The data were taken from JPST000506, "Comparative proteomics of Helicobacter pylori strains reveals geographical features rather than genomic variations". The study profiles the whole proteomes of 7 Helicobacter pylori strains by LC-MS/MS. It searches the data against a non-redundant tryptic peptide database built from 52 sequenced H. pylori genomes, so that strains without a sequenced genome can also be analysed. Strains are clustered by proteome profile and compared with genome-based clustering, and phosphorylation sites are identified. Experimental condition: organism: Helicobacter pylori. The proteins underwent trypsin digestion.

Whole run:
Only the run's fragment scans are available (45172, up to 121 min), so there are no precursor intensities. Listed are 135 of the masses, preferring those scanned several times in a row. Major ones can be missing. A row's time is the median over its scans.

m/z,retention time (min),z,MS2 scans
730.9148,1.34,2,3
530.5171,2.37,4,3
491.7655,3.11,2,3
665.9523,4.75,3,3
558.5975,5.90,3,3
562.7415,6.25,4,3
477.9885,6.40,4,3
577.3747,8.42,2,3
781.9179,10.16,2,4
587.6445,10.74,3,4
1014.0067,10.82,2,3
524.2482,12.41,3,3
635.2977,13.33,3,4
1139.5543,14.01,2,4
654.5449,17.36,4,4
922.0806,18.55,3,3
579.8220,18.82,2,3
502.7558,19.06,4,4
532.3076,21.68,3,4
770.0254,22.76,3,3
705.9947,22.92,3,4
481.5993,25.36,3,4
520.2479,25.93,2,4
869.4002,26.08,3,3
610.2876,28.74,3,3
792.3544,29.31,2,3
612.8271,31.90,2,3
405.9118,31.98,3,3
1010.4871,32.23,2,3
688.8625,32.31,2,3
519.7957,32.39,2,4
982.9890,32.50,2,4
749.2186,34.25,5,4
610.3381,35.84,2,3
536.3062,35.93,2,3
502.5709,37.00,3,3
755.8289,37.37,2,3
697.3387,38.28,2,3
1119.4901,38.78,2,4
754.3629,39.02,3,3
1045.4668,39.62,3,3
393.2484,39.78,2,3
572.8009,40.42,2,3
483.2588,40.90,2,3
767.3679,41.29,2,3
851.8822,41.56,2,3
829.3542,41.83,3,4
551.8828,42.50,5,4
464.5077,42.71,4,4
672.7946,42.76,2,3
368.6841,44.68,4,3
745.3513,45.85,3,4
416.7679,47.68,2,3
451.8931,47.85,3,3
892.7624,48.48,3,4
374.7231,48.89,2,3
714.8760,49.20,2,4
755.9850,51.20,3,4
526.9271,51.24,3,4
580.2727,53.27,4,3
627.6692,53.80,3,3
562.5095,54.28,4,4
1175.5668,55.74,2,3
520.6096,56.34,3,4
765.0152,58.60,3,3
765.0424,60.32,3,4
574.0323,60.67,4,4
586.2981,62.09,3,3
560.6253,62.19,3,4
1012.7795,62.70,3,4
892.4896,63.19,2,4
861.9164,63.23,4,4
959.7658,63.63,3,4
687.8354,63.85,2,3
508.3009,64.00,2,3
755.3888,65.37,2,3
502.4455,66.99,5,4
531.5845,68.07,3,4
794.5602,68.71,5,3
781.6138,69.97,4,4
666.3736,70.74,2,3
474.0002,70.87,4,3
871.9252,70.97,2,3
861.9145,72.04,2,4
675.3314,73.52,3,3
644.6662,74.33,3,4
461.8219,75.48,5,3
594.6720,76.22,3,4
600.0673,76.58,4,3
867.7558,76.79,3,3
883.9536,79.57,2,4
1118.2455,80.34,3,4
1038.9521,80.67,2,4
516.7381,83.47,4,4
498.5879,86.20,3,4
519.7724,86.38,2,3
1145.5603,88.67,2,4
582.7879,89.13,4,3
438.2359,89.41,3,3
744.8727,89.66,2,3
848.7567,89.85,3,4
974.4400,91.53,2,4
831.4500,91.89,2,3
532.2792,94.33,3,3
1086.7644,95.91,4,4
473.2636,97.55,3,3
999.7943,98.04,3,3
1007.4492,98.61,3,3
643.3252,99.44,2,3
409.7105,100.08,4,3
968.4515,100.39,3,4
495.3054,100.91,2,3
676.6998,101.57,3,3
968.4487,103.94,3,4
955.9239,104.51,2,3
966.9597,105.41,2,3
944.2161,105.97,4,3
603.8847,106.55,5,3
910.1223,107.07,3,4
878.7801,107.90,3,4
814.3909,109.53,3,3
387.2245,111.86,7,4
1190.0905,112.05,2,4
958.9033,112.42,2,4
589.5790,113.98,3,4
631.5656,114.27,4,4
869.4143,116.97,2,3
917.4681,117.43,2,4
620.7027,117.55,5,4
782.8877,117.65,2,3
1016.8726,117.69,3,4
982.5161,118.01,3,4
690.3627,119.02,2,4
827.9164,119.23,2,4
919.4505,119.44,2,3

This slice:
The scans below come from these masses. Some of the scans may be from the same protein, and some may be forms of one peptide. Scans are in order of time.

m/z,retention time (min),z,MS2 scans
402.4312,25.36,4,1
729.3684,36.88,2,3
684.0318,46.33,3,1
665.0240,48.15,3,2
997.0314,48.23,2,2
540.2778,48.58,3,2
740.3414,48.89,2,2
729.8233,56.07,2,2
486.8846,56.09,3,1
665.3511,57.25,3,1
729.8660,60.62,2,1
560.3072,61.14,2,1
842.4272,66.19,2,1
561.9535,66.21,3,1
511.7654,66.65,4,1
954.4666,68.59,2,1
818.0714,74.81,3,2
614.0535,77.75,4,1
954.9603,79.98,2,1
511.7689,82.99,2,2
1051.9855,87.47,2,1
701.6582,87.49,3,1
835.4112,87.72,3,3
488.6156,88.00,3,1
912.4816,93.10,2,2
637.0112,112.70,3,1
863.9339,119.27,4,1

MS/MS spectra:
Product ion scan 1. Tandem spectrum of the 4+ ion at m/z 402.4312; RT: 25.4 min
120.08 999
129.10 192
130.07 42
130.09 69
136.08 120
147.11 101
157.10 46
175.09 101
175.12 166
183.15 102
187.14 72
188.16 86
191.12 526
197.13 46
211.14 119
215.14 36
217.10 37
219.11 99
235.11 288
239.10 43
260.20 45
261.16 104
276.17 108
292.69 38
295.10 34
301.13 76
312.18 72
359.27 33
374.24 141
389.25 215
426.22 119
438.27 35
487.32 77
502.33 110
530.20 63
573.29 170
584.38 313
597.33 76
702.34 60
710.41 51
Sequence: DFYHDNLEFNHR, 0.90
Source protein: a variant or close relative of DNA 3'-5' helicase (A0A6F8EMZ7)
Fragment ions:
- imm. F, 120.08
- imm. Y, 136.08
- y1+, 175.12
- a2+, 235.11
- y2+, 312.18
- y3+, 426.22
- int(YHDN), 530.20
- y4+, 573.29
- y5+, 702.34

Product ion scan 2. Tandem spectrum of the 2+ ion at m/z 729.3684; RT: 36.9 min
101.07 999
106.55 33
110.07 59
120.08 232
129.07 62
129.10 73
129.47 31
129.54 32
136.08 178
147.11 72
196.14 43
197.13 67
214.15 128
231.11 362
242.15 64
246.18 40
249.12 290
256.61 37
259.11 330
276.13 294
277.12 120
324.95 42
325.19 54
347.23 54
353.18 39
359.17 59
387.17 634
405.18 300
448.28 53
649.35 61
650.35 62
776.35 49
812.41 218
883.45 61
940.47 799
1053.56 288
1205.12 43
Sequence: EFQIGAYSNTTVK, 0.99
Source protein: Flagellin B (flaB, Q9ZMV8)
Fragment ions:
- imm. Q, 101.07
- imm. F, 120.08
- int(GA), 129.07
- y1-H2O+, 129.10
- imm. Y, 136.08
- y1+, 147.11
- int(QI-CO), 214.15
- int(QI), 242.15
- y2+, 246.18
- a2+, 249.12
- b2-H2O+, 259.11
- int(FQ), 276.13
- b2+, 277.12
- y3+, 347.23
- b3-H2O+, 387.17
- b3+, 405.18
- y4+, 448.28
- y6+, 649.35
- y7+, 812.41
- y8+, 883.45
- y9+, 940.47
- y10+, 1053.56

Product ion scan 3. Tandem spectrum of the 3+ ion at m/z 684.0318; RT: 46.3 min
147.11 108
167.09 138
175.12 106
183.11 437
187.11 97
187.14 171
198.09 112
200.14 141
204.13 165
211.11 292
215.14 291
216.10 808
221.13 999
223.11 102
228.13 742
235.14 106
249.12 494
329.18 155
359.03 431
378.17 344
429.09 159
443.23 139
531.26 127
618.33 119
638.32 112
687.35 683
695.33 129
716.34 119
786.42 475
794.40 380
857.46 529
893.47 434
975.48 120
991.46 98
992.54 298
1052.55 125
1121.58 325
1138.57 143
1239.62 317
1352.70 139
Sequence: INTNIAALTSH(+57.02)AVGVQNNR, 0.75
Source protein: Flagellin B (flaB, Q9ZMV8), if the peptide is right
Fragment ions:
- y1+, 175.12
- a2+, 200.14
- b2-NH3+, 211.11
- b2+, 228.13
- b3+, 329.18
- b4+, 443.23
- y4+, 531.26
- y6+, 687.35
- y7+, 786.42
- y8+, 857.46
- y10+, 1138.57
- y11+, 1239.62
- y12+, 1352.70

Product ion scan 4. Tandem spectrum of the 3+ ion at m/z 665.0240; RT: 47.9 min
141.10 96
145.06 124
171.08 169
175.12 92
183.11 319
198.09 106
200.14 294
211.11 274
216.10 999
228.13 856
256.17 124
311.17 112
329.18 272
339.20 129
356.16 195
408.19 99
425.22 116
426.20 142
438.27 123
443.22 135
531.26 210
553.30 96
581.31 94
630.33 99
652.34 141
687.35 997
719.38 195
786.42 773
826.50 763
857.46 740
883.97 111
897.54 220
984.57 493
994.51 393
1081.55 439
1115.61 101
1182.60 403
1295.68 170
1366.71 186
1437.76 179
Sequence: INTNIAALTSHAVGVQNNR, 0.99
Source protein: Flagellin B (flaB, Q9ZMV8)
Fragment ions:
- y1+, 175.12
- int(NT-H2O), 198.09
- a2+, 200.14
- b2-NH3+, 211.11
- int(NT), 216.10
- b2+, 228.13
- int(IAA), 256.17
- b3-H2O+, 311.17
- b3+, 329.18
- b4-H2O+, 425.22
- b4-NH3+, 426.20
- b4+, 443.22
- y4+, 531.26
- y5+, 630.33
- y6+, 687.35
- y14++, 719.38
- y7+, 786.42
- y8+, 857.46
- y9+, 994.51
- y10+, 1081.55
- y11+, 1182.60
- y12+, 1295.68
- y13+, 1366.71
- y14+, 1437.76

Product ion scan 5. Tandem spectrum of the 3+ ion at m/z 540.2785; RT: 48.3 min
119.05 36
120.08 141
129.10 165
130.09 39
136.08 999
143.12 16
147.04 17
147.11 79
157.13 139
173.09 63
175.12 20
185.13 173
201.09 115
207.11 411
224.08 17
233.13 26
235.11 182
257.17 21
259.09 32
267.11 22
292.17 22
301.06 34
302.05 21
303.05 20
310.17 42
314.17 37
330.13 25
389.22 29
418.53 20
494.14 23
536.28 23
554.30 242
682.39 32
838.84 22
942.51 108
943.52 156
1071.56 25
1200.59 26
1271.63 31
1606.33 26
Sequence: YALAEEPYKPFYK, 0.99
Source protein: DNA 3'-5' helicase (A0A6F8EMZ7)
Fragment ions:
- imm. F, 120.08
- y1-H2O+, 129.10
- y1-NH3+, 130.09
- imm. Y, 136.08
- y1+, 147.11
- int(AL-CO), 157.13
- int(AE-CO), 173.09
- int(AL), 185.13
- int(AE), 201.09
- a2+, 207.11
- b2+, 235.11
- int(EE), 259.09
- y2-H2O+, 292.17
- y2+, 310.17
- int(LAE), 314.17
- int(PYK), 389.22
- y8++, 536.28
- y4+, 554.30
- y5+, 682.39
- y7+, 942.51
- y8+, 1071.56
- y9+, 1200.59
- y10+, 1271.63

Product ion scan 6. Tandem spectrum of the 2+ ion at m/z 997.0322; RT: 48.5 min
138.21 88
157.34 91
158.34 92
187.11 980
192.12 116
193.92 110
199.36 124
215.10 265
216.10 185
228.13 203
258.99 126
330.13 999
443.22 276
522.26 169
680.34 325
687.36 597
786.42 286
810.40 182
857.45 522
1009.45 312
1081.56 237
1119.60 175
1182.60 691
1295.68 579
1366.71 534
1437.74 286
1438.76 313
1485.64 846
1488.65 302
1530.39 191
The same neutral mass as scan 4, in a different charge state. The peaks in common include that scan's y6+, y7+, y8+, y10+, y11+, y12+, y13+ and y14+.
Sequence: INTNIAALTSHAVGVQNNR, 0.99
Source protein: Flagellin B (flaB, Q9ZMV8)
Fragment ions:
- int(NT), 216.10
- b2+, 228.13
- b4+, 443.22
- y6+, 687.36
- y7+, 786.42
- y8+, 857.45
- y10+, 1081.56
- b11-NH3+, 1119.60
- y11+, 1182.60
- y12+, 1295.68
- y13+, 1366.71
- y14+, 1437.74

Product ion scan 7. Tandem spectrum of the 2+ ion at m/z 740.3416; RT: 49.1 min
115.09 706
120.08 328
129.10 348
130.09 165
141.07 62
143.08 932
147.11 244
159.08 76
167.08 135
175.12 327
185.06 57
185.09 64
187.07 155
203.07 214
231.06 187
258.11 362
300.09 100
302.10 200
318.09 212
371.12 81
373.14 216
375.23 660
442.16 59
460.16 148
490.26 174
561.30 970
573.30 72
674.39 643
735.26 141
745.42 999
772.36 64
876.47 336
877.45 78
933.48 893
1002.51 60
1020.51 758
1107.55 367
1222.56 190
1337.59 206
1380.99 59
Sequence: AADDSSGMAIADSLR, 0.99
Source protein: Flagellin B (flaB, Q9ZMV8)
Fragment ions:
- a2+, 115.09
- b2+, 143.08
- int(AD-CO), 159.08
- y1+, 175.12
- int(DS-H2O), 185.06
- int(AD), 187.07
- int(DS), 203.07
- int(DD), 231.06
- b3+, 258.11
- int(ADD), 302.10
- int(DDS), 318.09
- b4+, 373.14
- y3+, 375.23
- b5-H2O+, 442.16
- b5+, 460.16
- y4+, 490.26
- y5+, 561.30
- y6+, 674.39
- b8+, 735.26
- y7+, 745.42
- y8+, 876.47
- y9+, 933.48
- y10-H2O+, 1002.51
- y10+, 1020.51
- y11+, 1107.55
- y13+, 1337.59

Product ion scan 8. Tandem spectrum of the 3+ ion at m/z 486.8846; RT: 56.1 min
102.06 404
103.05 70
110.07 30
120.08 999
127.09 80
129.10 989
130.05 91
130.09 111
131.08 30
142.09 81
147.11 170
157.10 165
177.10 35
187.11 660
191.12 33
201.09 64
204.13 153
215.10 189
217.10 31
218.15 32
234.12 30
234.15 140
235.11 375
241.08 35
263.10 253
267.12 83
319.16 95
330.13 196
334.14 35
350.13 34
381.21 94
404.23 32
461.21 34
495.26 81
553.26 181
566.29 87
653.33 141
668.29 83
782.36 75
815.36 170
Sequence: DVDFAEESANFSK, 0.99
Source protein: Flagellin B (flaB, Q9ZMV8)
Fragment ions:
- imm. E, 102.06
- imm. F, 120.08
- y1-H2O+, 129.10
- y1-NH3+, 130.09
- y1+, 147.11
- a2+, 187.11
- int(AE), 201.09
- b2+, 215.10
- int(FS-H2O), 217.10
- y2+, 234.15
- int(FS), 235.11
- int(DF), 263.10
- b3+, 330.13
- int(DFA), 334.14
- y3+, 381.21
- y4+, 495.26
- y5+, 566.29
- y6+, 653.33
Likely also present: GVFDSFDGK (2+, m/z 486.23): b2+ 157.10, y2+ 204.13, y3+ 319.16, y5+ 553.26, y6+ 668.29, y7+ 815.36

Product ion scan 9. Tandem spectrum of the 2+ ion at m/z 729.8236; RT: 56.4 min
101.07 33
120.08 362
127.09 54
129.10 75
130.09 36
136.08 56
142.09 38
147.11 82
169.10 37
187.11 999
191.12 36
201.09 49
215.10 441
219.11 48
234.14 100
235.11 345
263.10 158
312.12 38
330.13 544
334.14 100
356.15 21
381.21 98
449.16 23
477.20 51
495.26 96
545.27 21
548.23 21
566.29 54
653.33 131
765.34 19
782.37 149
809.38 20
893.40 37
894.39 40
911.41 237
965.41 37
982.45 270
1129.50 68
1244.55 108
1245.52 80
Same neutral mass as scan 8, in a different charge state and at about the same time. The peaks in common include that scan's b2+, b3+, y1+, y2+, y3+, y4+, y5+ and y6+.
Sequence: DVDFAEESANFSK, 0.99
Source protein: Flagellin B (flaB, Q9ZMV8)
Fragment ions:
- imm. F, 120.08
- y1-H2O+, 129.10
- y1-NH3+, 130.09
- y1+, 147.11
- a2+, 187.11
- int(FA-CO), 191.12
- int(AE), 201.09
- b2+, 215.10
- int(FA), 219.11
- y2+, 234.14
- int(FS), 235.11
- int(DF), 263.10
- b3-H2O+, 312.12
- b3+, 330.13
- int(DFA), 334.14
- y3+, 381.21
- b4+, 477.20
- y4+, 495.26
- b5+, 548.23
- y5+, 566.29
- y6+, 653.33
- y7-NH3+, 765.34
- y7+, 782.37
- y8-H2O+, 893.40
- y8+, 911.41
- y9-NH3+, 965.41
- y9+, 982.45
- y11+, 1244.55

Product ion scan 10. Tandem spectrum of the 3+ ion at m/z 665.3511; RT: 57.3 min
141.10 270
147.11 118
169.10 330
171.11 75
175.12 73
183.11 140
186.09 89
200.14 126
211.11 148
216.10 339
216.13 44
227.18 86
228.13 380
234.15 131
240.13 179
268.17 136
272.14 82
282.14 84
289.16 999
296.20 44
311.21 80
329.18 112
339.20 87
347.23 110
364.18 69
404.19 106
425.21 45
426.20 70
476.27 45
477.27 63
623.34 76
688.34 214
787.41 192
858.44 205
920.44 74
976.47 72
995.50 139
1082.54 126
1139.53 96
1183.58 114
Relative to scan 4, this peptide measures about 0.98 Da heavier. The peaks in common include that scan's b2+, b3+ and y1+. Moved by the same mass: scan 4's y6+ to 688.34, y7+ to 787.41, y8+ to 858.44, y9+ to 995.50, y10+ to 1082.54.
Sequence: INTNIAALTSHAVGVQN(+0.98)NR, 0.99
Source protein: Flagellin B (flaB, Q9ZMV8)
Fragment ions:
- int(AV), 171.11
- y1+, 175.12
- a2+, 200.14
- b2-NH3+, 211.11
- int(NT), 216.10
- b2+, 228.13
- y2-NH3+, 272.14
- y2+, 289.16
- b3+, 329.18
- y3+, 404.19
- b4-H2O+, 425.21
- b4-NH3+, 426.20
- y6+, 688.34
- y7+, 787.41
- y8+, 858.44
- y9+, 995.50
- y10+, 1082.54
- y11+, 1183.58

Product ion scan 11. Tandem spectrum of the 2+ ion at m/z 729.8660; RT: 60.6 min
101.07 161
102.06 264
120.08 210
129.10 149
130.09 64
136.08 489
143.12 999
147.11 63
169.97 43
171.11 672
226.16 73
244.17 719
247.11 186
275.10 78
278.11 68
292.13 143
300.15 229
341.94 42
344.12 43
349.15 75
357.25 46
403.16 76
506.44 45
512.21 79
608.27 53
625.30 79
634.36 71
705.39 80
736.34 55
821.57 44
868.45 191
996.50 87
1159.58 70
Sequence: GLEYQYAYNIPK, 0.99
Source protein: DNA 3'-5' helicase (A0A6F8EMZ7)
Fragment ions:
- imm. Q, 101.07
- imm. E, 102.06
- y1-H2O+, 129.10
- y1-NH3+, 130.09
- imm. Y, 136.08
- a2+, 143.12
- y1+, 147.11
- b2+, 171.11
- y2-H2O+, 226.16
- y2+, 244.17
- int(YN), 278.11
- int(YQ), 292.13
- b3+, 300.15
- int(AYN), 349.15
- y3+, 357.25
- int(YAYN), 512.21
- y5+, 634.36
- y6+, 705.39
- y9+, 1159.58

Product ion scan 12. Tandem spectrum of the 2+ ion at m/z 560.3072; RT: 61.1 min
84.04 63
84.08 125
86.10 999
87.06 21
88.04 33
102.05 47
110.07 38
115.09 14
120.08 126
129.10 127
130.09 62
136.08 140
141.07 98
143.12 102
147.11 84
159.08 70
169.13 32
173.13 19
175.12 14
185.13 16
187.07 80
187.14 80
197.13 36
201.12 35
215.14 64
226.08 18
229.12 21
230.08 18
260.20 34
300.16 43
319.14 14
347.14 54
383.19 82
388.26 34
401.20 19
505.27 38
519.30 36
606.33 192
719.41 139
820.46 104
Sequence: ADLTISMGAIK, 0.99
Source protein: Bifunctional NAD(P)H-hydrate repair enzyme Nnr (nnr, P56176)
Fragment ions:
- imm. K-NH3, 84.08
- imm. L/I, 86.10
- imm. D, 88.04
- y1-H2O+, 129.10
- y1-NH3+, 130.09
- y1+, 147.11
- a2+, 159.08
- int(IS-CO), 173.13
- int(AI), 185.13
- b2+, 187.07
- int(LT-CO), 187.14
- int(LT-H2O), 197.13
- int(IS), 201.12
- int(LT), 215.14
- int(DL), 229.12
- y2+, 260.20
- b3+, 300.16
- int(SMGA), 347.14
- b4-H2O+, 383.19
- y4+, 388.26
- b4+, 401.20
- y5+, 519.30
- y6+, 606.33
- y7+, 719.41
- y8+, 820.46

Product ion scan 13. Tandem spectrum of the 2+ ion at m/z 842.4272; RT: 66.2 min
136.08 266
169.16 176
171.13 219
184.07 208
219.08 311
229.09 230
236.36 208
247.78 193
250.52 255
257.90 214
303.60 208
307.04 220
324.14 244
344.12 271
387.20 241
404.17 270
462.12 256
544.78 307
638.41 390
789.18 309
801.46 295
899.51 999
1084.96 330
Sequence: NNDQEAINFGIALHK, 0.90
Source protein: DNA 3'-5' helicase (A0A6F8EMZ7)
Fragment ions:
- b2+, 229.09
- b3+, 344.12
- y6+, 638.41
- y8+, 899.51

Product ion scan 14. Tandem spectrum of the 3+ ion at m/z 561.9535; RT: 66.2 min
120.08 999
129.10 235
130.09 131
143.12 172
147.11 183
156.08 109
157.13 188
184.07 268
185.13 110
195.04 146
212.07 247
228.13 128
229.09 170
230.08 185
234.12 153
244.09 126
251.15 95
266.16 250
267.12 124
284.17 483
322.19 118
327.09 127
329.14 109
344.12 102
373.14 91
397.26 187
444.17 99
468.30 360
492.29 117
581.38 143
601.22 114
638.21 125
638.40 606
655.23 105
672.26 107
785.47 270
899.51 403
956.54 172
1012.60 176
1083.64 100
Same neutral mass as scan 13, at another charge and at about the same time. Shared peaks include scan 13's b2+, b3+, y6+ and y8+.
Sequence: NNDQEAINFGIALHK, 0.99
Source protein: DNA 3'-5' helicase (A0A6F8EMZ7)
Fragment ions:
- imm. F, 120.08
- y1-H2O+, 129.10
- y1-NH3+, 130.09
- y1+, 147.11
- int(AI-CO), 157.13
- int(AI), 185.13
- b2-NH3+, 212.07
- int(IN), 228.13
- b2+, 229.09
- int(ND), 230.08
- int(DQ), 244.09
- int(LH), 251.15
- y2-H2O+, 266.16
- y2+, 284.17
- int(ALH), 322.19
- b3-NH3+, 327.09
- int(QEA), 329.14
- b3+, 344.12
- int(DQE), 373.14
- y3+, 397.26
- int(DQEA), 444.17
- y4+, 468.30
- y5+, 581.38
- b5+, 601.22
- y6+, 638.40
- b6-NH3+, 655.23
- b6+, 672.26
- y7+, 785.47
- y8+, 899.51
- y9+, 1012.60
- y10+, 1083.64

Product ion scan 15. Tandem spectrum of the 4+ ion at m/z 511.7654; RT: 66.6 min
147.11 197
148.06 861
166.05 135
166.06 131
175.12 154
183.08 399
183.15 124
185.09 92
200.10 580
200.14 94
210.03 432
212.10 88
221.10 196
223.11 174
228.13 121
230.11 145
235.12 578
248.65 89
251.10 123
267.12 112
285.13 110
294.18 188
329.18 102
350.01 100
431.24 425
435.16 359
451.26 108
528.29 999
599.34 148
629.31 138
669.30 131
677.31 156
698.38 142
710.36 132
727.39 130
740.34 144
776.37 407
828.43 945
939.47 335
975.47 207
Sequence: AQVSHYAAFLQTQAPHFK, 0.99
Source protein: DNA 3'-5' helicase (A0A6F8EMZ7)
Fragment ions:
- y1+, 147.11
- b2-NH3+, 183.08
- b2+, 200.10
- int(QV-CO), 200.14
- int(QT-H2O), 212.10
- int(QV), 228.13
- int(QT), 230.11
- int(PH), 235.12
- int(HF), 285.13
- y2+, 294.18
- y3+, 431.24
- y4+, 528.29
- b6-NH3+, 669.30
- y6-NH3+, 710.36
- y6+, 727.39
- b7-NH3+, 740.34
- y7+, 828.43
- y8-NH3+, 939.47
- b9+, 975.47

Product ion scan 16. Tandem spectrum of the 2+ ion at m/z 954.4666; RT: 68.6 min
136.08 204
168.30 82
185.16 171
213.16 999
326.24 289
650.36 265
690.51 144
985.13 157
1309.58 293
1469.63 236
Sequence: VIILC(+57.02)GSGDNGGDGYALAR, 0.90
Source protein: Bifunctional NAD(P)H-hydrate repair enzyme Nnr (nnr, P56176)
Fragment ions:
- imm. Y, 136.08
- a2+, 185.16
- b2+, 213.16
- b3+, 326.24
- y6+, 650.36
- y14+, 1309.58
- y15+, 1469.63

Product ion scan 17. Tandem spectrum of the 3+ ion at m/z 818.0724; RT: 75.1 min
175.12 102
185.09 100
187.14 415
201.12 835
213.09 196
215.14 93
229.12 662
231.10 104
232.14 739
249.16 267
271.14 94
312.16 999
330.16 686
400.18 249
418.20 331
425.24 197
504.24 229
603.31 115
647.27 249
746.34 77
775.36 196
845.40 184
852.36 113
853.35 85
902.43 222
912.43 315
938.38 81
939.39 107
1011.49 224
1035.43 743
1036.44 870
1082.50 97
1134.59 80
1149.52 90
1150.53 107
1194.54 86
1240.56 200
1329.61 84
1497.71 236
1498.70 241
Sequence: DLTINGVEIGTVNDVHKNDADGR, 0.99
Source protein: a variant or close relative of Flagellin B (flaB, Q9ZMV8)
Fragment ions:
- y1+, 175.12
- int(LT-CO), 187.14
- a2+, 201.12
- int(LT), 215.14
- b2+, 229.12
- y2+, 232.14
- int(NGV), 271.14
- b3-H2O+, 312.16
- b3+, 330.16
- int(NGVE), 400.18
- y4+, 418.20
- b4-H2O+, 425.24
- y6+, 647.27
- y7+, 775.36
- y8+, 912.43
- y9+, 1011.49
- y11+, 1240.56
- y14+, 1497.71
- y14+ iso1, 1498.70

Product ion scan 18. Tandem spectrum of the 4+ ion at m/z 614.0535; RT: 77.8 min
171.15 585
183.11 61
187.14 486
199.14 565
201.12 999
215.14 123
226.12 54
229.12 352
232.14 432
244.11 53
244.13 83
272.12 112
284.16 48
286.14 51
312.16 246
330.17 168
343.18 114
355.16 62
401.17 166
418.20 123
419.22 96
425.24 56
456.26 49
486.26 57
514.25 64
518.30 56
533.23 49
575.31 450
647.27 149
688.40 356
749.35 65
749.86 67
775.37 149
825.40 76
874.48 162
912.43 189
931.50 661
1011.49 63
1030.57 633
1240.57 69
Compared with scan 17, the neutral mass is about 0.99 Da heavier. The peaks in common include scan 17's b3+, y2+, y4+, y6+, y7+, y8+, y9+ and y11+.
Sequence: DLTIN(+0.98)GVEIGTVNDVHKNDADGR, 0.90
Source protein: a variant or close relative of Flagellin B (flaB, Q9ZMV8)
Fragment ions:
- a2+, 201.12
- b2+, 229.12
- y2+, 232.14
- int(N(+0.98)GV), 272.12
- int(IN(+0.98)G), 286.14
- b3-H2O+, 312.16
- b3+, 330.17
- int(N(+0.98)GVE), 401.17
- y4+, 418.20
- b4-H2O+, 425.24
- y5+, 533.23
- y6+, 647.27
- y14++, 749.35
- y14++ iso1, 749.86
- y7+, 775.37
- b8-H2O+, 825.40
- y8+, 912.43
- y9+, 1011.49
- y11+, 1240.57

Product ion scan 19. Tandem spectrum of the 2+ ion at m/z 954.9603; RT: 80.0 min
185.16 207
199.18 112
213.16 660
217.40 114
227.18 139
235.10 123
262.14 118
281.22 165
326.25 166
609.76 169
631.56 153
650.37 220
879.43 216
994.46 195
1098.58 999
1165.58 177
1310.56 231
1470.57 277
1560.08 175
Against scan 16, the neutral mass is about 0.99 Da heavier. The peaks in common include scan 16's b2+, b3+ and y6+. Shifted by that mass: scan 16's y14+ to 1310.56.
Sequence: VIILC(+57.02)GSGDN(+0.98)GGDGYALAR, 0.90
Source protein: Bifunctional NAD(P)H-hydrate repair enzyme Nnr (nnr, P56176)
Fragment ions:
- a2+, 185.16
- int(II-CO), 199.18
- b2+, 213.16
- int(II), 227.18
- b3+, 326.25
- y6+, 650.37
- y9+, 879.43
- y10+, 994.46
- y14+, 1310.56
- y15+, 1470.57

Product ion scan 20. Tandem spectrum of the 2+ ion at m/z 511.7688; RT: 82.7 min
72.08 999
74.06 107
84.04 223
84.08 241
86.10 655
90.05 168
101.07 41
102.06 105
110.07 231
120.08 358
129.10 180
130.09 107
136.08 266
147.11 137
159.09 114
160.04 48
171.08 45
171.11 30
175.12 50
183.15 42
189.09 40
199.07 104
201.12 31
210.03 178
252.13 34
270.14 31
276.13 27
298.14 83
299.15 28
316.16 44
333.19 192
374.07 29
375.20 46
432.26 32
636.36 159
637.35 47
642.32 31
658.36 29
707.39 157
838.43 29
Sequence: ESVAGFVWK, 0.99
Source protein: DNA 3'-5' helicase (A0A6F8EMZ7)
Fragment ions:
- imm. V, 72.08
- imm. E-H2O, 84.04
- imm. K-NH3, 84.08
- a1+, 102.06
- imm. F, 120.08
- y1-H2O+, 129.10
- y1-NH3+, 130.09
- y1+, 147.11
- imm. W, 159.09
- int(VA), 171.11
- a2+, 189.09
- b2-H2O+, 199.07
- int(AGF), 276.13
- b3-H2O+, 298.14
- y2-NH3+, 316.16
- y2+, 333.19
- int(VAGF), 375.20
- y3+, 432.26
- y6+, 707.39

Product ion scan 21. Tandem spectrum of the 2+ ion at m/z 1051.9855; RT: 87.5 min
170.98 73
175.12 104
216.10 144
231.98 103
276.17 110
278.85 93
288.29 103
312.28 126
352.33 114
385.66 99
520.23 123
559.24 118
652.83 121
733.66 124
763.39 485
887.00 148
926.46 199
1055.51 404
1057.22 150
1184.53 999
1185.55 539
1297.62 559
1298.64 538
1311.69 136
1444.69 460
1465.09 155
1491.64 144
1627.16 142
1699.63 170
Sequence: TNNSNQFLEEYSGTELTR, 0.99
Source protein: DNA 3'-5' helicase (A0A6F8EMZ7)
Fragment ions:
- y1+, 175.12
- b2+, 216.10
- y2+, 276.17
- y7+, 763.39
- y8+, 926.46
- y9+, 1055.51
- y10+, 1184.53
- y11+, 1297.62
- y12+, 1444.69

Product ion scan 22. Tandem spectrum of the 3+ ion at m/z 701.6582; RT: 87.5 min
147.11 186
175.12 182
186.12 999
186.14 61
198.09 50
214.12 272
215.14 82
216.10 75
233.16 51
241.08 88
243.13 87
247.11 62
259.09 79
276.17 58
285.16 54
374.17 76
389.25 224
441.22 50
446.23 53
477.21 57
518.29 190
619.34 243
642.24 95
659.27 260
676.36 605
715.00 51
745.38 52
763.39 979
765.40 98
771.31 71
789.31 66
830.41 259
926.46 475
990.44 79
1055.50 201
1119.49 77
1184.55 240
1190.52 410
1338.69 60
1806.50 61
The same neutral mass as scan 21, in a different charge state and at about the same time. Shared peaks include that scan's b2+, y1+, y2+, y7+, y8+, y9+ and y10+.
Sequence: TNNSNQFLEEYSGTELTR, 0.99
Source protein: DNA 3'-5' helicase (A0A6F8EMZ7)
Fragment ions:
- y1+, 175.12
- y3-H2O++, 186.12
- b2-H2O+, 198.09
- int(LT), 215.14
- b2+, 216.10
- int(EE-H2O), 241.08
- int(LE), 243.13
- int(EE), 259.09
- y2+, 276.17
- y3+, 389.25
- int(SNQF), 477.21
- y4+, 518.29
- y5+, 619.34
- b6-NH3+, 642.24
- b6+, 659.27
- y6+, 676.36
- y7-H2O+, 745.38
- y7+, 763.39
- b7-NH3+, 789.31
- y8+, 926.46
- y9+, 1055.50
- y10+, 1184.55

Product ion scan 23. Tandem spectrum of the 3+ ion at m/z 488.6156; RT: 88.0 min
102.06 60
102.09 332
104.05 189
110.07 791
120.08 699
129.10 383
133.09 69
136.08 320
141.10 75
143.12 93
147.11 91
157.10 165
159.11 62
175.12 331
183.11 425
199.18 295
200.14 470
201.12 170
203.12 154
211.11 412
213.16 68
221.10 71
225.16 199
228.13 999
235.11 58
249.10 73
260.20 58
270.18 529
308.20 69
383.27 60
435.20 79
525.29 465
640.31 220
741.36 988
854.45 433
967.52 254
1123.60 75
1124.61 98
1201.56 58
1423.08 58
Sequence: LNIGVLITDHNVR, 0.99
Source protein: ABC transporter (AA977_03325, A0A1A9HF88)
Fragment ions:
- imm. H, 110.07
- int(GV-CO), 129.10
- int(GV), 157.10
- y1+, 175.12
- a2+, 200.14
- b2-NH3+, 211.11
- int(VL), 213.16
- b2+, 228.13
- int(IGV), 270.18
- int(IGVL), 383.27
- y4+, 525.29
- y5+, 640.31
- y6+, 741.36
- y7+, 854.45
- y8+, 967.52
- y10+, 1123.60
- y10+ iso1, 1124.61

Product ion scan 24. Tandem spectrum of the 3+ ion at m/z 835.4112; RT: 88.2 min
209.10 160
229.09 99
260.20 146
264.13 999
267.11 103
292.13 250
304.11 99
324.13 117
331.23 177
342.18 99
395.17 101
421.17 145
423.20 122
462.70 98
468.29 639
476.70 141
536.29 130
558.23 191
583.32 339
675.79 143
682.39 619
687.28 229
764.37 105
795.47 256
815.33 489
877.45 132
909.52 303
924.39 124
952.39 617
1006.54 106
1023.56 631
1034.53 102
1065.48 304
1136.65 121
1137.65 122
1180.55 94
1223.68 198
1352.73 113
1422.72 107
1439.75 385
Sequence: unidentified

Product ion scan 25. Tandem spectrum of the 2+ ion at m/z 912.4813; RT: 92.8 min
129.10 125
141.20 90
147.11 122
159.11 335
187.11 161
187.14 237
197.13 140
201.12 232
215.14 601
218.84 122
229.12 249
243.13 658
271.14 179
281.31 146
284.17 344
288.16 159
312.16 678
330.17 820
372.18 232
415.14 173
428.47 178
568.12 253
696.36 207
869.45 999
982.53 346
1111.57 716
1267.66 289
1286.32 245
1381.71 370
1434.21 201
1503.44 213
Compared with scan 17, this peptide measures about 628.25 Da lighter. Shared peaks include that scan's b2+ and b3+. Shifted by that mass: scan 17's y7+ to 147.11 (y1+ here), y14+ to 869.45 (y8+ here).
Sequence: DLTINGVEIGTVNDVHK, 0.99
Source protein: a variant or close relative of Flagellin B (flaB, Q9ZMV8)
Fragment ions:
- y1-H2O+, 129.10
- y1+, 147.11
- int(LT-CO), 187.14
- int(LT-H2O), 197.13
- a2+, 201.12
- int(LT), 215.14
- b2+, 229.12
- int(EI), 243.13
- int(NGV), 271.14
- y2+, 284.17
- b3-H2O+, 312.16
- b3+, 330.17
- y8+, 869.45
- y9+, 982.53
- y10+, 1111.57
- y12+, 1267.66
- y13+, 1381.71

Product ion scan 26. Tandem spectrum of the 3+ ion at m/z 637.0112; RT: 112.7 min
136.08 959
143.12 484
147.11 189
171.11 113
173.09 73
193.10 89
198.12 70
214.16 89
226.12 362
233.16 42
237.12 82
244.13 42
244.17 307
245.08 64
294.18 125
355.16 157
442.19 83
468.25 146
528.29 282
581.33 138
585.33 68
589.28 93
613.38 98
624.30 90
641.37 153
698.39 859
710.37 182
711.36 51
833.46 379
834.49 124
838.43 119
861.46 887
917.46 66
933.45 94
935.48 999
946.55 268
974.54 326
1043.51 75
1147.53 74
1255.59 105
Sequence: RSNLGIGYLPQESSIFK, 0.99
Source protein: ABC transporter (AA977_03325, A0A1A9HF88)
Fragment ions:
- imm. Y, 136.08
- int(LG-CO), 143.12
- y1+, 147.11
- int(LG), 171.11
- int(PQ-CO), 198.12
- int(PQ), 226.12
- y2+, 294.18
- int(PQE), 355.16
- int(PQES), 442.19
- y8++, 468.25
- b5+, 528.29
- y5+, 581.33
- a6+, 613.38
- b6+, 641.37
- b7+, 698.39
- y6+, 710.37
- a8+, 833.46
- y7+, 838.43
- b8+, 861.46
- y8+, 935.48
- a9+, 946.55
- b9+, 974.54

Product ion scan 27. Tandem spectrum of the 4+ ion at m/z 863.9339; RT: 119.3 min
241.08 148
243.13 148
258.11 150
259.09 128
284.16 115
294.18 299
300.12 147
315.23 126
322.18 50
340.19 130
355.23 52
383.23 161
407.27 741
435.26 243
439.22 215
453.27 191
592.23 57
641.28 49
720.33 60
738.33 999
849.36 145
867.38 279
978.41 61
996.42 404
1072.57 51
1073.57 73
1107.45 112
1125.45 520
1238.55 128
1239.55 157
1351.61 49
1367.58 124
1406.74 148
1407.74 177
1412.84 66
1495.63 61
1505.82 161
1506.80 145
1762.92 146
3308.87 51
Sequence: EPLIPSVVIKPHAYGEQVQEIEEEPSDYEK, 0.90
Source protein: a variant or close relative of DNA 3'-5' helicase (A0A6F8EMZ7)
Fragment ions:
- int(EE-H2O), 241.08
- int(EI), 243.13
- int(EQ), 258.11
- int(EE), 259.09
- int(PSV), 284.16
- int(PSD), 300.12
- b3-H2O+, 322.18
- b3+, 340.19
- int(PSVV), 383.23
- b4-H2O+, 435.26
- y3+, 439.22
- b4+, 453.27
- y5+, 641.28
- y6-H2O+, 720.33
- y6+, 738.33
- y7-H2O+, 849.36
- y7+, 867.38
- y8-H2O+, 978.41
- y8+, 996.42
- y9-H2O+, 1107.45
- y9+, 1125.45
- y10+, 1238.55
- y10+ iso1, 1239.55
- y11+, 1367.58
- b25++, 1406.74
- y12+, 1495.63

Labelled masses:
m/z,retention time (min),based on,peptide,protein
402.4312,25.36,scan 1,DFYHDNLEFNHR,a variant or close relative of DNA 3'-5' helicase (A0A6F8EMZ7)
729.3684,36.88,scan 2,EFQIGAYSNTTVK,flaB
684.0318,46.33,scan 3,INTNIAALTSH(+57.02)AVGVQNNR (uncertain),"flaB, if the peptide is right"
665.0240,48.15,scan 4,INTNIAALTSHAVGVQNNR,flaB
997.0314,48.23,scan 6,INTNIAALTSHAVGVQNNR,flaB
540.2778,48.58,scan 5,YALAEEPYKPFYK,DNA 3'-5' helicase (A0A6F8EMZ7)
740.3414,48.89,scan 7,AADDSSGMAIADSLR,flaB
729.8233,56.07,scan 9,DVDFAEESANFSK,flaB
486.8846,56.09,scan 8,DVDFAEESANFSK,flaB
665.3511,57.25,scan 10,INTNIAALTSHAVGVQN(+0.98)NR,flaB
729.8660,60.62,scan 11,GLEYQYAYNIPK,DNA 3'-5' helicase (A0A6F8EMZ7)
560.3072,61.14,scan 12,ADLTISMGAIK,nnr
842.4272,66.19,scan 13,NNDQEAINFGIALHK,DNA 3'-5' helicase (A0A6F8EMZ7)
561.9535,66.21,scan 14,NNDQEAINFGIALHK,DNA 3'-5' helicase (A0A6F8EMZ7)
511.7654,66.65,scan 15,AQVSHYAAFLQTQAPHFK,DNA 3'-5' helicase (A0A6F8EMZ7)
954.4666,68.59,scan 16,VIILC(+57.02)GSGDNGGDGYALAR,nnr
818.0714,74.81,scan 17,DLTINGVEIGTVNDVHKNDADGR,a variant or close relative of flaB
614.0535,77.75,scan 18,DLTIN(+0.98)GVEIGTVNDVHKNDADGR,a variant or close relative of flaB
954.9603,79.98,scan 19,VIILC(+57.02)GSGDN(+0.98)GGDGYALAR,nnr
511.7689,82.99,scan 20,ESVAGFVWK,DNA 3'-5' helicase (A0A6F8EMZ7)
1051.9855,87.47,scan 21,TNNSNQFLEEYSGTELTR,DNA 3'-5' helicase (A0A6F8EMZ7)
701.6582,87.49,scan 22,TNNSNQFLEEYSGTELTR,DNA 3'-5' helicase (A0A6F8EMZ7)
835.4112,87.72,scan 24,unknown,-
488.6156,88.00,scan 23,LNIGVLITDHNVR,ABC transporter (A0A1A9HF88)
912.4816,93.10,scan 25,DLTINGVEIGTVNDVHK,a variant or close relative of flaB
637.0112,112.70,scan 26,RSNLGIGYLPQESSIFK,ABC transporter (A0A1A9HF88)
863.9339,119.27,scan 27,EPLIPSVVIKPHAYGEQVQEIEEEPSDYEK,a variant or close relative of DNA 3'-5' helicase (A0A6F8EMZ7)

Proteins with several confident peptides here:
- Scans 1, 5, 11, 13, 14, 15, 20, 21, 22 and 27: 8 peptides of DNA 3'-5' helicase (A0A6F8EMZ7) or of its close relatives.
- Scans 2, 4, 6, 7, 8, 9, 10, 17, 18 and 25: 6 peptides of Flagellin B (flaB, Q9ZMV8) or of its close relatives. Scan 3 may belong here too.
- Scans 12, 16 and 19: 2 peptides of Bifunctional NAD(P)H-hydrate repair enzyme Nnr (nnr, P56176). These scans cover residues 48-66 and 169-179 of its 466 residues.
- Scans 23 and 26: 2 peptides of ABC transporter (AA977_03325, A0A1A9HF88). These scans cover residues 75-91 and 185-197 of its 240 residues.